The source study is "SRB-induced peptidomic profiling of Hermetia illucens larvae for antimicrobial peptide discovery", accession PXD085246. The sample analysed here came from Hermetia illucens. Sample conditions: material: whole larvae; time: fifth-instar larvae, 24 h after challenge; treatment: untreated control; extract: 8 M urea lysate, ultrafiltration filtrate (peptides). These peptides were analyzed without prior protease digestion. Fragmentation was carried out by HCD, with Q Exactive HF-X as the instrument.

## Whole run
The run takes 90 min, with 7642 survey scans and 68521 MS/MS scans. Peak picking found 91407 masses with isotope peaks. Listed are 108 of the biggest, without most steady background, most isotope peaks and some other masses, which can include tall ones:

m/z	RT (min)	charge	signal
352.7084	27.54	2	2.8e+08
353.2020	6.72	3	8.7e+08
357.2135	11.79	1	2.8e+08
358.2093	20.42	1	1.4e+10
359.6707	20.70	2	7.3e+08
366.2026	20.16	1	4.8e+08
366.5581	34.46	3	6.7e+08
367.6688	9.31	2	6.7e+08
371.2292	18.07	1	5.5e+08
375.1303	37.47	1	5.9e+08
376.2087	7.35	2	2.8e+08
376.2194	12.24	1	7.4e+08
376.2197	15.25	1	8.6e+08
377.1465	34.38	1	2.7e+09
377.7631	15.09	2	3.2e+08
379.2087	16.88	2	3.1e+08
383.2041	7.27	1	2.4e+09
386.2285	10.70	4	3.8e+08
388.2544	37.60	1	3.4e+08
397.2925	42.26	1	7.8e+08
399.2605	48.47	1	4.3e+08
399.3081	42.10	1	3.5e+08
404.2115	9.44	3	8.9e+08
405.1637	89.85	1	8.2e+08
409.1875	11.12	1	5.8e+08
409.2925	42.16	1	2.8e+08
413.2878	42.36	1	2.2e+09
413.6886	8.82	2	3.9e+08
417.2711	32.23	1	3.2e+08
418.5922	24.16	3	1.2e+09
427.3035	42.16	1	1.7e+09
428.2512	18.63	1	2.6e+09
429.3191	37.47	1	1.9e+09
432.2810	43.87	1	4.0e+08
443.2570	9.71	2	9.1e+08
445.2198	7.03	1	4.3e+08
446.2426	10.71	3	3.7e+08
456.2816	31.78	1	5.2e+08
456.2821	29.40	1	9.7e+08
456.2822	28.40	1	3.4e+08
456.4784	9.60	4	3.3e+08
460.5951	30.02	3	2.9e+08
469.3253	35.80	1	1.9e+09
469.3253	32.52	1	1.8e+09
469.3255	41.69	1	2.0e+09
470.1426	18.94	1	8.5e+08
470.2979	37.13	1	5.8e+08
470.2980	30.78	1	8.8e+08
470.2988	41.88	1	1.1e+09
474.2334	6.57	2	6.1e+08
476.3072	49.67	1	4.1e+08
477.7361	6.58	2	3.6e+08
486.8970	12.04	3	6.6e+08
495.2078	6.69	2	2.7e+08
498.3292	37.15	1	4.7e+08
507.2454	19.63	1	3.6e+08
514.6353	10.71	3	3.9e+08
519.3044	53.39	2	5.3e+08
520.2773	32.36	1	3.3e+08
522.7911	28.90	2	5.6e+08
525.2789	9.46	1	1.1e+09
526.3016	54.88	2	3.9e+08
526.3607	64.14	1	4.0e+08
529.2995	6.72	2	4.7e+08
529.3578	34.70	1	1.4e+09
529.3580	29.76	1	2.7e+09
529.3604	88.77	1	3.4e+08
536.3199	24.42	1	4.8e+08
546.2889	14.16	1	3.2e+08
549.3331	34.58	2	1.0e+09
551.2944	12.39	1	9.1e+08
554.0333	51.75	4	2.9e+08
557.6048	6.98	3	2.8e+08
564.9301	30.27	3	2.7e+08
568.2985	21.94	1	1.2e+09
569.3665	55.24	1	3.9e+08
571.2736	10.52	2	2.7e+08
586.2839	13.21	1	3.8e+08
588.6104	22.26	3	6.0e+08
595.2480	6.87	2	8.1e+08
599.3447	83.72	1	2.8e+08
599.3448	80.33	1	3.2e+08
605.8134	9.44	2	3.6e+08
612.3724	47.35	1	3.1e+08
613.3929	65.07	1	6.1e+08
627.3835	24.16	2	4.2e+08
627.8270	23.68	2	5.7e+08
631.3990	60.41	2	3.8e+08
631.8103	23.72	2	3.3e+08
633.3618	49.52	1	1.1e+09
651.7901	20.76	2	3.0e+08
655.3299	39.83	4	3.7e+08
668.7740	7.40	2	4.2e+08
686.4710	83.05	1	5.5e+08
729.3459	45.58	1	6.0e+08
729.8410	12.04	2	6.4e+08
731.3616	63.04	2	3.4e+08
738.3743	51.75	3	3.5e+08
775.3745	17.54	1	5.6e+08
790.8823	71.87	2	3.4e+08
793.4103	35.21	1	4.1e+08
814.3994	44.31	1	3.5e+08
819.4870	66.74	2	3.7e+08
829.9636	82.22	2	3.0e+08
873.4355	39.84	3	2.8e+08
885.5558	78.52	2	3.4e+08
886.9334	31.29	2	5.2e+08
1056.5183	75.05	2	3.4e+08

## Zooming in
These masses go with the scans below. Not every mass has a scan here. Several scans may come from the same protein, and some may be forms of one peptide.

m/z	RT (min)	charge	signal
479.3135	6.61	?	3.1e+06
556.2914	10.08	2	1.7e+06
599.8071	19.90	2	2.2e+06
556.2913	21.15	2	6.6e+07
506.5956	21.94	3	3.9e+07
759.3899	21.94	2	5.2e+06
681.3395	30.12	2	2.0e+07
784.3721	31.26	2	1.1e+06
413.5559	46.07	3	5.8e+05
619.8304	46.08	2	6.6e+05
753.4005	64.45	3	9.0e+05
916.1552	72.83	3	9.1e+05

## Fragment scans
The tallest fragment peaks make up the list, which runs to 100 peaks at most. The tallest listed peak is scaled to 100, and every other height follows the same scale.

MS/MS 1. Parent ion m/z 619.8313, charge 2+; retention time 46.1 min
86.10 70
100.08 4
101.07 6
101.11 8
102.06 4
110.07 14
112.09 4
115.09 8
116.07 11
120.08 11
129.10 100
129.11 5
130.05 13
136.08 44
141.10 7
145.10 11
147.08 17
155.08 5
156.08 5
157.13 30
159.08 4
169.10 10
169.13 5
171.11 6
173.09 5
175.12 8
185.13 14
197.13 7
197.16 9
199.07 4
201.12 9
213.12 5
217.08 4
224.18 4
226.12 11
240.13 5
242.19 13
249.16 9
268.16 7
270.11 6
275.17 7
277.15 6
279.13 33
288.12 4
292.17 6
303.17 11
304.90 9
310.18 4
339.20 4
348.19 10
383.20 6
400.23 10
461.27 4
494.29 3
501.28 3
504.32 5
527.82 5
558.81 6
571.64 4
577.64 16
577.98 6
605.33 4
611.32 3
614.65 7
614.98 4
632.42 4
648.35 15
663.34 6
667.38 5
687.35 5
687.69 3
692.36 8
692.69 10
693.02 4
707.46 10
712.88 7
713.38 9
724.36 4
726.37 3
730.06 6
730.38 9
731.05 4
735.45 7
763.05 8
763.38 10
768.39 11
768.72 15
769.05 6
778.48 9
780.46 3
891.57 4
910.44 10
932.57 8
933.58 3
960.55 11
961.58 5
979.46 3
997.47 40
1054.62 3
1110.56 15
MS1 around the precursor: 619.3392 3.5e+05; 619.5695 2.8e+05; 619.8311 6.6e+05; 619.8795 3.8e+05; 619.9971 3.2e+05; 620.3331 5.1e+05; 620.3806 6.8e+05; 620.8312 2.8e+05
Assignments: y1 +R 175.12 | y3 +GA 303.17 | y4 +P 400.23 | y5 +T 501.28 | y6 +F 648.35 | y7 +D 763.38 | y8 +F 910.44 | y9 +S 997.47 | y10 +L 1110.56 | b2 +KL 242.19 | y4-NH3 383.20 | y9-H2O 979.46 | b2-H2O 224.18 | a1 101.11 | p-NH3²⁺ 611.32 | internal-PGA 226.12 | internal-LSF 348.19 | imm. L/I 86.10 | imm. R-NH3 112.09 | imm. F 120.08 | imm. R 129.11
Possible sequences:
  KLSFDFTPGAR	99%
Source protein: Protein mesh (HERILL_LOCUS14254, A0A7R8V566)

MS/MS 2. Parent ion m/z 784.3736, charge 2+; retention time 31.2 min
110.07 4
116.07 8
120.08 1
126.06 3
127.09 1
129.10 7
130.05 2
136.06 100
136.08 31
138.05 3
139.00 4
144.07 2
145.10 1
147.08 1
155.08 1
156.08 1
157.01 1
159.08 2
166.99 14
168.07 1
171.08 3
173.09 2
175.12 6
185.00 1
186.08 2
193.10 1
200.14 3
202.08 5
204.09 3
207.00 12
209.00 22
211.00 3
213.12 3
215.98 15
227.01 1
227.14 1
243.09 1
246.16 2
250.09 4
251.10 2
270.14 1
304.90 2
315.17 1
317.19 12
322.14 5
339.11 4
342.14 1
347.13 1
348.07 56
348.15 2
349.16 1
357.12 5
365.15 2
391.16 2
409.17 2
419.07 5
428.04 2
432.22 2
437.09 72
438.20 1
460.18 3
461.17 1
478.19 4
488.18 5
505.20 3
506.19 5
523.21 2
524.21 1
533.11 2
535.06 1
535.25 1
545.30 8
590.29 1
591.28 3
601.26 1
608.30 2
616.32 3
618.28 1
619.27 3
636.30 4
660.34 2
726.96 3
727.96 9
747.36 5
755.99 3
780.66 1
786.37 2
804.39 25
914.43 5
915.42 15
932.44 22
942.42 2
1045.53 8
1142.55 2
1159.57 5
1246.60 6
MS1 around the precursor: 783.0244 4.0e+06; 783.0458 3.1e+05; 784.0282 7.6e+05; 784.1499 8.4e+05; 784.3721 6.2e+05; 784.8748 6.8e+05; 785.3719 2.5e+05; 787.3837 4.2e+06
Assignments: y1 +R 175.12 | y2 +A 246.16 | y3 +A 317.19 | y4 +D 432.22 | y5 +L 545.30 | y6 +D 660.34 | y7 +S 747.36 | y8 +G 804.39 | y9 +Q 932.44 | y10 +I 1045.53 | y11 +N 1159.57 | y12 +S 1246.60 | b2 +TG 159.08 | b3 +Y 322.14 | b4 +S 409.17 | b5 +N 523.21 | b6 +I 636.30 | y8-H2O 786.37 | y9-H2O 914.43 | y9-NH3 915.42 | y11-NH3 1142.55 | b4-H2O 391.16 | b5-H2O 505.20 | b5-NH3 506.19 | b6-NH3 619.27 | a6 608.30 | internal-SNI 315.17 | internal-YSN-H2O 347.13 | internal-YSN 365.15 | imm. Y 136.08
Possible sequences:
  TGYSNIQGSDLDAAR	99%
Source protein: Aminopeptidase (HERILL_LOCUS12510, A0A7R8UZG0)

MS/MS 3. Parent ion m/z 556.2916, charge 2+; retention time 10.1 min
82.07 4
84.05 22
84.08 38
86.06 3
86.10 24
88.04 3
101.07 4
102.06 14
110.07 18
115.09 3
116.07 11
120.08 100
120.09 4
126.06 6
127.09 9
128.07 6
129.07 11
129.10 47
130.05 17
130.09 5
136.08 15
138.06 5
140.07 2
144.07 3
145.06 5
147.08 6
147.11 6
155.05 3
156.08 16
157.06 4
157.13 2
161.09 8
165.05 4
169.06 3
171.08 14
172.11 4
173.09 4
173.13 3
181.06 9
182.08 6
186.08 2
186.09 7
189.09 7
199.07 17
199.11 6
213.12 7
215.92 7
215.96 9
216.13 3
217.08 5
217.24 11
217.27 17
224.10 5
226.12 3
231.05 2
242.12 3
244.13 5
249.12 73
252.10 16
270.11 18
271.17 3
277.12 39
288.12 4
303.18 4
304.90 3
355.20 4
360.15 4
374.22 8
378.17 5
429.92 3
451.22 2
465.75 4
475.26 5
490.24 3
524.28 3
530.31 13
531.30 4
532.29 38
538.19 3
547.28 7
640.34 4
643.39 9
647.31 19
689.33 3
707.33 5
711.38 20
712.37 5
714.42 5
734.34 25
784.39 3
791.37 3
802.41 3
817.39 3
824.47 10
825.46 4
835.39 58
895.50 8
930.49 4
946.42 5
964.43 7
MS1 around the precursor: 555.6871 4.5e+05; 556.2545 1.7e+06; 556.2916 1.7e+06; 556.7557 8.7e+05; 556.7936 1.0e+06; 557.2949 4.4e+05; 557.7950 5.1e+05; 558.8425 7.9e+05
Assignments: y1 +Y 182.08 | y5 640.34 | y6 +A 711.38 | y7 +I 824.47 | y8 +A 895.50 | b1 +(ac)-S 130.05 | b2 +S 217.08 | b3 +A 288.12 | b8 802.41 | b9 +K 930.49 | b9²⁺ 465.75 | b2-H2O 199.07 | b3-H2O 270.11 | b8-H2O 784.39 | a1 102.06 | a2 189.09 | imm. K-NH3 84.08 | imm. L/I 86.10 | imm. Y 136.08
Possible sequences:
  (ac)-SSAIARSSKY	99%
Source protein: Myosin tail domain-containing protein (HERILL_LOCUS5819, A0A7R8UL03)

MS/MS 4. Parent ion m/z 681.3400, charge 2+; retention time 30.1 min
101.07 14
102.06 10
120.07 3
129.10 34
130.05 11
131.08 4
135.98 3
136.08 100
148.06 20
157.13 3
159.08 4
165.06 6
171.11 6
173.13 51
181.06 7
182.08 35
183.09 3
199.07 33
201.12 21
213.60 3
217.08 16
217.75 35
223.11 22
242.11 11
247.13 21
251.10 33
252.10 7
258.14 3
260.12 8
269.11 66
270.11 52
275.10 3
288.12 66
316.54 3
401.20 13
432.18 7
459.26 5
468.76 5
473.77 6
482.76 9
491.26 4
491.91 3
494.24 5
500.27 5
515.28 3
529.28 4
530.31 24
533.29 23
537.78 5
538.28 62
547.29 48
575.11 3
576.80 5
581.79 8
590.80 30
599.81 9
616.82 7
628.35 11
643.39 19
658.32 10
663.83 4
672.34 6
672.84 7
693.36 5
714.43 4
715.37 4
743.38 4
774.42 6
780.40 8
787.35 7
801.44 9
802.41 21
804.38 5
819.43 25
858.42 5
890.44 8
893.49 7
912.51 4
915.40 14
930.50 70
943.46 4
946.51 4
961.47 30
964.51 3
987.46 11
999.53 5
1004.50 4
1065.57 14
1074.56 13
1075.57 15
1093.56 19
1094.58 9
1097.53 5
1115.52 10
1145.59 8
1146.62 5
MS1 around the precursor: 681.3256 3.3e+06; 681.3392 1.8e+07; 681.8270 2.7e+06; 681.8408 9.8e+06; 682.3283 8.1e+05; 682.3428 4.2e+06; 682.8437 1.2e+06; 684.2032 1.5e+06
Compared with scan 3, this peptide measures about 250.10 Da heavier. Shared peaks include scan 3's b1, b2, b3, b8, b9 and y1. Shifted by that mass, divided by the ion's charge: scan 3's b9²⁺ to 590.80 (b11²⁺ here), y5 to 890.44 (y7 here), y6 to 961.47 (y8 here), y7 to 1074.56 (y9 here), y8 to 1145.59 (y10 here).
Assignments: y1 +Y 182.08 | y2 +S 269.11 | y3 +Y 432.18 | y7 890.44 | y8 +A 961.47 | y9 +I 1074.56 | y9²⁺ 537.78 | y10 +A 1145.59 | y11²⁺ +S 616.82 | b1 +(ac)-S 130.05 | b2 +S 217.08 | b3 +A 288.12 | b4 +I 401.20 | b6 +AR 628.35 | b7 +S 715.37 | b8 +S 802.41 | b9 +K 930.50 | b10 +Y 1093.56 | b10²⁺ 547.29 | b11²⁺ +S 590.80 | y2-H2O 251.10 | y8-H2O 943.46 | b2-H2O 199.07 | b3-H2O 270.11 | b10-H2O²⁺ 538.28 | b11-H2O²⁺ 581.79 | a1 102.06 | a3 260.12 | a8 774.42 | a10 1065.57 | p-H2O²⁺ 672.34 | internal-SA-CO 131.08 | internal-SA 159.08 | imm. Y 136.08 | p-H2O²⁺ 13C 672.84 | y9 13C 1075.57
Possible sequences:
  (ac)-SSAIARSSKYSY	99%
Source protein: Myosin tail domain-containing protein (HERILL_LOCUS5819, A0A7R8UL03)

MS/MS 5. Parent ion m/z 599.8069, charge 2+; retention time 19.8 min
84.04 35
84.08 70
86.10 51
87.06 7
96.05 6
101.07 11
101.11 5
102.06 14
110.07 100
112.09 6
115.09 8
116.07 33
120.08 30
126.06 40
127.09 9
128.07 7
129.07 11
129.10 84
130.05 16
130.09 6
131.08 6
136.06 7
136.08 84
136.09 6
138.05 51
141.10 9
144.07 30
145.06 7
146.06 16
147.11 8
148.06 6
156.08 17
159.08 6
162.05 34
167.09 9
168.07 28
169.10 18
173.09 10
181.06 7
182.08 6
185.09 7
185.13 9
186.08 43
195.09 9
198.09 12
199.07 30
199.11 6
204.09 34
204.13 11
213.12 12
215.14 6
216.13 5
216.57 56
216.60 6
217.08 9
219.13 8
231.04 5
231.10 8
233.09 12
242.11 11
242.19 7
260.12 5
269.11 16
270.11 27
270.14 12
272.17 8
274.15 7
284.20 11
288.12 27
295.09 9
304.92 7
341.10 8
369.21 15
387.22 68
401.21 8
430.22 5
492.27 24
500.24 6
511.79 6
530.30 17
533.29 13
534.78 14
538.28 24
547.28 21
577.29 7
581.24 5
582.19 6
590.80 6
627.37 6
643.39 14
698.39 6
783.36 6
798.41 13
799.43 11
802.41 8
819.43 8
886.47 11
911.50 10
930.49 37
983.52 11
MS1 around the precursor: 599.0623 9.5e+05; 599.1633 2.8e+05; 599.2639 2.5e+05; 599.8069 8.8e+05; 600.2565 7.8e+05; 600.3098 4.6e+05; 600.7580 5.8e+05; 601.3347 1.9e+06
Compared with scan 3, this peptide measures about 87.03 Da heavier. Shared peaks include scan 3's b1, b2, b3, b8 and b9. Shifted by that mass: scan 3's y1 to 269.11 (y2 here), y6 to 798.41 (y7 here), y7 to 911.50 (y8 here).
Assignments: y2 +YS 269.11 | y7 798.41 | y8 +I 911.50 | b1 +(ac)-S 130.05 | b2 +S 217.08 | b3 +A 288.12 | b4 +I 401.21 | b8 802.41 | b9 +K 930.49 | b10²⁺ +Y 547.28 | b2-H2O 199.07 | b3-H2O 270.11 | b10-H2O²⁺ 538.28 | a1 102.06 | a3 260.12 | p-H2O²⁺ 590.80 | imm. K-NH3 84.08 | imm. L/I 86.10 | imm. K 101.11 | imm. R-NH3 112.09 | imm. Y 136.08
Possible sequences:
  (ac)-SSAIARSSKYS	90%
Source protein: Myosin tail domain-containing protein (HERILL_LOCUS5819, A0A7R8UL03)

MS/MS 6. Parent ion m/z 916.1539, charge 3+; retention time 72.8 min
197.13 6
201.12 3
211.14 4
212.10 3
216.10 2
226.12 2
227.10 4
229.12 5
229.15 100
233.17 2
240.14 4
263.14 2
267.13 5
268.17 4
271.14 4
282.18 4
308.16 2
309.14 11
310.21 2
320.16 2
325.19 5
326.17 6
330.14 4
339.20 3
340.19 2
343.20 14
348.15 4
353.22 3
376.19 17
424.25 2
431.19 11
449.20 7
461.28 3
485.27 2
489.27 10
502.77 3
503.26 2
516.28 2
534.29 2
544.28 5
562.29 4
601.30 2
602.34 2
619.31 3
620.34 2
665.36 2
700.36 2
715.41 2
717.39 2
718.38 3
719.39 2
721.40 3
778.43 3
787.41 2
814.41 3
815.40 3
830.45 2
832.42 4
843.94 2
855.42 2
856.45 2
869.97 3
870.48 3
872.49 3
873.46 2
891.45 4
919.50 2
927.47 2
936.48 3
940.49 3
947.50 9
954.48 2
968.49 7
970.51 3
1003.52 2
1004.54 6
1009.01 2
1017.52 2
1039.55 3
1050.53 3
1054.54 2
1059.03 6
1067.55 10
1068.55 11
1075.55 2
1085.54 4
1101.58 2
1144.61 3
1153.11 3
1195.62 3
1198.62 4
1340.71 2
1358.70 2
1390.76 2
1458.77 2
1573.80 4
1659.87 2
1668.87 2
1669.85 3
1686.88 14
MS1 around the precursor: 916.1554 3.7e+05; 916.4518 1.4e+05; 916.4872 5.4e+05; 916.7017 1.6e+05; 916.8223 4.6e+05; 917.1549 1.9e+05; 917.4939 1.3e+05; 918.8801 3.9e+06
Assignments: y2 +PL 229.15 | y3 +N 343.20 | b2 +ID 229.12 | b3 +F 376.19 | b4 +L 489.27 | b6 +ID 717.39 | b8 +NH 968.49 | b9 +V 1067.55 | b11 +KY 1358.70 | b13 +SQ 1573.80 | b13²⁺ 787.41 | b14 +L 1686.88 | b14²⁺ 843.94 | b17²⁺ +PSY 1017.52 | b20²⁺ +TIG 1153.11 | y2-H2O 211.14 | y3-H2O 325.19 | y3-NH3 326.17 | y4-H2O 424.25 | b9-NH3 1050.53 | b11-H2O 1340.71 | b14-H2O 1668.87 | b14-NH3 1669.85 | b16-NH3²⁺ 927.47 | b17-NH3²⁺ 1009.01 | b18-H2O²⁺ 1059.03 | a2 201.12 | a4 461.28 | a8 940.49 | a9 1039.55 | internal-NP 212.10 | internal-SQ 216.10 | internal-GVN 271.14 | internal-PSY-H2O 330.14 | internal-QLP 339.20 | internal-PSY 348.15 | internal-PSYT 449.20 | internal-PSYTI 562.29 | internal-PSYTIG 619.31 | b9 13C 1068.55
Possible sequences:
  IDFLIDNHVKYSQLPSYTIGVNPL	99%
Source protein: Aminopeptidase (HERILL_LOCUS12510, A0A7R8UZG0)

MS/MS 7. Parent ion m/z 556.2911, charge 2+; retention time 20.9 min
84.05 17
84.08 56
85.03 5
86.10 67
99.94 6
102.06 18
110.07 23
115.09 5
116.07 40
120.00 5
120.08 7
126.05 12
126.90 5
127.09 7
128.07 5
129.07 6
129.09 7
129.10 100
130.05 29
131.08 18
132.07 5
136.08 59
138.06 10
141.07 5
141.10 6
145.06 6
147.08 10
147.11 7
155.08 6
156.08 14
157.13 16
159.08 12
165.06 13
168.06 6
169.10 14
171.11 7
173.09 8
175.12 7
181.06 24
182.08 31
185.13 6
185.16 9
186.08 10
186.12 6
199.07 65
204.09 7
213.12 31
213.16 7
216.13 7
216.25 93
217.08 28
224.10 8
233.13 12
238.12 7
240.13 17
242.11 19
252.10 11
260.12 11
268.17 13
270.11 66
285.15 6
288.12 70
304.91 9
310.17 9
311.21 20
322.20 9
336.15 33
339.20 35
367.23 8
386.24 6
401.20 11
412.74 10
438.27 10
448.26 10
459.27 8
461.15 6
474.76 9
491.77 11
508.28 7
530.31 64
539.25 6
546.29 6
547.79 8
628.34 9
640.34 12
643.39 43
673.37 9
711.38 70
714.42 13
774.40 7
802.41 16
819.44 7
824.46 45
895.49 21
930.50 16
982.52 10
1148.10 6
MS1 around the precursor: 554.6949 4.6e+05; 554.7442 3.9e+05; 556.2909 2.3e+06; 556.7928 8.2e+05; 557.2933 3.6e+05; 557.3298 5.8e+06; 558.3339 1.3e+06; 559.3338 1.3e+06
Same precursor as scan 3, but 11 min later. Recurring here: scan 3's b3, b8, b9, y1, y5, y6, y7 and y8.
Assignments: y1 +Y 182.08 | y2 +K 310.17 | y5 +RSS 640.34 | y6 +A 711.38 | y7 +I 824.46 | y7²⁺ 412.74 | y8 +A 895.49 | y8²⁺ 448.26 | y9²⁺ +S 491.77 | b1 +(ac)-S 130.05 | b2 +S 217.08 | b3 +A 288.12 | b4 +I 401.20 | b6 +AR 628.34 | b8 +SS 802.41 | b9 +K 930.50 | b2-H2O 199.07 | b3-H2O 270.11 | a1 102.06 | a3 260.12 | p-NH3²⁺ 547.79 | internal-RSSK 459.27 | imm. K-NH3 84.08 | imm. L/I 86.10 | imm. Y 136.08
Possible sequences:
  (ac)-SSAIARSSKY	99%
Source protein: Myosin tail domain-containing protein (HERILL_LOCUS5819, A0A7R8UL03)

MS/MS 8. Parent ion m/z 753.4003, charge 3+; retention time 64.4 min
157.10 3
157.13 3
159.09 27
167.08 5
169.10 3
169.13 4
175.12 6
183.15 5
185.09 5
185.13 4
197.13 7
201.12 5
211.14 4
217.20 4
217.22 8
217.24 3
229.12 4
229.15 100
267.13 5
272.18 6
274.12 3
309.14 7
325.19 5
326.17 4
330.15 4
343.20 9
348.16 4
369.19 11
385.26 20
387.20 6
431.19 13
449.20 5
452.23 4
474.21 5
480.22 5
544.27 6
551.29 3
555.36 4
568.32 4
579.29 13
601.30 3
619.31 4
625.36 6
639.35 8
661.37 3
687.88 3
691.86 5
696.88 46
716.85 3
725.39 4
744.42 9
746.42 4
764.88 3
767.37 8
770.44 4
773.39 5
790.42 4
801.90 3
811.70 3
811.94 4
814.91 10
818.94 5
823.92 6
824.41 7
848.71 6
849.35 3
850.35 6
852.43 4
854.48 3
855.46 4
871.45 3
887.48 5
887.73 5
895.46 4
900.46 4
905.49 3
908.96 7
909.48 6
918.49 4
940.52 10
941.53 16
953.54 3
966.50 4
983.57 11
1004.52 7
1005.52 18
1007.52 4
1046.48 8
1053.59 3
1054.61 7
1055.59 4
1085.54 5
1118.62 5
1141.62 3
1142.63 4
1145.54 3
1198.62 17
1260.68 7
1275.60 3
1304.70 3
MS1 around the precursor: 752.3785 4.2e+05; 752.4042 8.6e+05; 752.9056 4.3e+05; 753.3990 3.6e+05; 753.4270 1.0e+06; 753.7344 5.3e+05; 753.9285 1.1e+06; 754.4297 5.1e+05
Compared with scan 6, this peptide measures about 488.26 Da lighter. The peaks in common include that scan's b2, y2 and y3. Moved by the same mass, divided by the ion's charge: that scan's b8 to 480.22 (b4 here), b9 to 579.29 (b5 here), b13 to 1085.54 (b9 here), b14 to 1198.62 (b10 here), b17²⁺ to 773.39 (b13²⁺ here).
Assignments: y2 +PL 229.15 | y3 +N 343.20 | y17³⁺ 639.35 | b2 +ID 229.12 | b4 +NH 480.22 | b5 +V 579.29 | b9 1085.54 | b10 +L 1198.62 | b12²⁺ +PS 691.86 | b13²⁺ +Y 773.39 | b14²⁺ +T 823.92 | b16²⁺ +IG 908.96 | y2-H2O 211.14 | y3-H2O 325.19 | y3-NH3 326.17 | b7-H2O 852.43 | b13-NH3²⁺ 764.88 | b14-H2O²⁺ 814.91 | b15-H2O²⁺ 871.45 | b16-NH3²⁺ 900.46 | a2 201.12 | a4 452.23 | a5 551.29 | internal-PSY-H2O 330.15 | internal-PSY 348.16 | internal-PSYT 449.20 | internal-PSYTIG 619.31 | b14²⁺ 13C 824.41
Possible sequences:
  IDNHVKYSQLPSYTIGVNPL	99%
Source protein: Aminopeptidase (HERILL_LOCUS12510, A0A7R8UZG0)
Apparently also in the isolation window: LSWISM(ox)NTGIPIR (2+), giving y1 175.12 | y3 385.26 | b3 387.20 | y5 555.36 | y9 1004.52

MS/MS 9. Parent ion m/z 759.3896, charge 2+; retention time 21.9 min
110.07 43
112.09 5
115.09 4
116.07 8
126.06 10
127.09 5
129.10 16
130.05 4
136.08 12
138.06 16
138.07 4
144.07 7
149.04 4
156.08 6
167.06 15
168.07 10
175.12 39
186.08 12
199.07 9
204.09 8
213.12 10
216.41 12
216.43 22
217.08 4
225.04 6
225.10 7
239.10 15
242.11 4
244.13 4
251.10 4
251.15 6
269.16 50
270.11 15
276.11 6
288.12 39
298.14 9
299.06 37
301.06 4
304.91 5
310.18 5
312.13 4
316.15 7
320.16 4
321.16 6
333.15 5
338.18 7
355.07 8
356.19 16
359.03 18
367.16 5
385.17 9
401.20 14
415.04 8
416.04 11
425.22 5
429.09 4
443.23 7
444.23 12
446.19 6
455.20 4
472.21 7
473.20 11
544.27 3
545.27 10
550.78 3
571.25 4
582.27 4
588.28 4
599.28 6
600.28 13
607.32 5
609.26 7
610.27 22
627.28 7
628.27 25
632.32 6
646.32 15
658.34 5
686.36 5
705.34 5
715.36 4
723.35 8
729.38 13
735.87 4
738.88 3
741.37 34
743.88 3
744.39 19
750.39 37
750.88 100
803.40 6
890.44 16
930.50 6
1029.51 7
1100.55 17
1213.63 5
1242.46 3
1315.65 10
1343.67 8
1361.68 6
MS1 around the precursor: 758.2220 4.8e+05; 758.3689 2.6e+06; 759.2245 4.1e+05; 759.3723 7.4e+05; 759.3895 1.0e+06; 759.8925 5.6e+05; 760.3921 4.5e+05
Compared with scan 4, the neutral mass is about 156.10 Da heavier. Recurring here: that scan's b1, b2, b3, b4 and b9. Shifted by that mass: that scan's y1 to 338.18 (y2 here), y2 to 425.22 (y3 here), y3 to 588.28 (y4 here).
Assignments: y1 +R 175.12 | y2 +Y 338.18 | y3 +S 425.22 | y4 +Y 588.28 | y6 +SK 803.40 | y7 +S 890.44 | b1 +(ac)-S 130.05 | b2 +S 217.08 | b3 +A 288.12 | b4 +I 401.20 | b9 930.50 | b12 +YSY 1343.67 | y2-NH3 321.16 | y4-NH3 571.25 | y8-NH3 1029.51 | y9-NH3 1100.55 | y9-NH3²⁺ 550.78 | y10-NH3 1213.63 | y10-NH3²⁺ 607.32 | y12-NH3²⁺ 686.36 | b2-H2O 199.07 | b3-H2O 270.11 | p-H2O²⁺ 750.39 | p-NH3²⁺ 750.88 | imm. R-NH3 112.09 | imm. Y 136.08
Possible sequences:
  (ac)-SSAIARSSKYSYR	99%
Source protein: Myosin tail domain-containing protein (HERILL_LOCUS5819, A0A7R8UL03)

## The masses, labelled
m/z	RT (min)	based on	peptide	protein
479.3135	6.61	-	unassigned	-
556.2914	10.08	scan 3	(ac)-SSAIARSSKY	Myosin tail domain-containing protein (A0A7R8UL03)
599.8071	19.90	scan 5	(ac)-SSAIARSSKYS	Myosin tail domain-containing protein (A0A7R8UL03)
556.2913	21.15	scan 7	(ac)-SSAIARSSKY	Myosin tail domain-containing protein (A0A7R8UL03)
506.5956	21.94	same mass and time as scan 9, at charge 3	(ac)-SSAIARSSKYSYR	Myosin tail domain-containing protein (A0A7R8UL03)
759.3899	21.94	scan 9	(ac)-SSAIARSSKYSYR	Myosin tail domain-containing protein (A0A7R8UL03)
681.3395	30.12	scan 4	(ac)-SSAIARSSKYSY	Myosin tail domain-containing protein (A0A7R8UL03)
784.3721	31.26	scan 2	TGYSNIQGSDLDAAR	Aminopeptidase (A0A7R8UZG0)
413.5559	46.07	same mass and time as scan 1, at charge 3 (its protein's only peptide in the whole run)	KLSFDFTPGAR	Protein mesh (A0A7R8V566) (rests on one peptide)
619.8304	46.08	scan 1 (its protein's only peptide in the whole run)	KLSFDFTPGAR	Protein mesh (A0A7R8V566) (rests on one peptide)
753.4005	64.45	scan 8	IDNHVKYSQLPSYTIGVNPL	Aminopeptidase (A0A7R8UZG0)
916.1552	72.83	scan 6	IDFLIDNHVKYSQLPSYTIGVNPL	Aminopeptidase (A0A7R8UZG0)

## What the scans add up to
- Scans 2, 6 and 8: 3 peptides of Aminopeptidase (HERILL_LOCUS12510, A0A7R8UZG0). These scans cover residues 838-861 and 889-903 of its 953 residues.
- Scans 3, 4, 5, 7 and 9: 4 peptides of Myosin tail domain-containing protein (HERILL_LOCUS5819, A0A7R8UL03). These scans cover residues 2-14 of its 515 residues.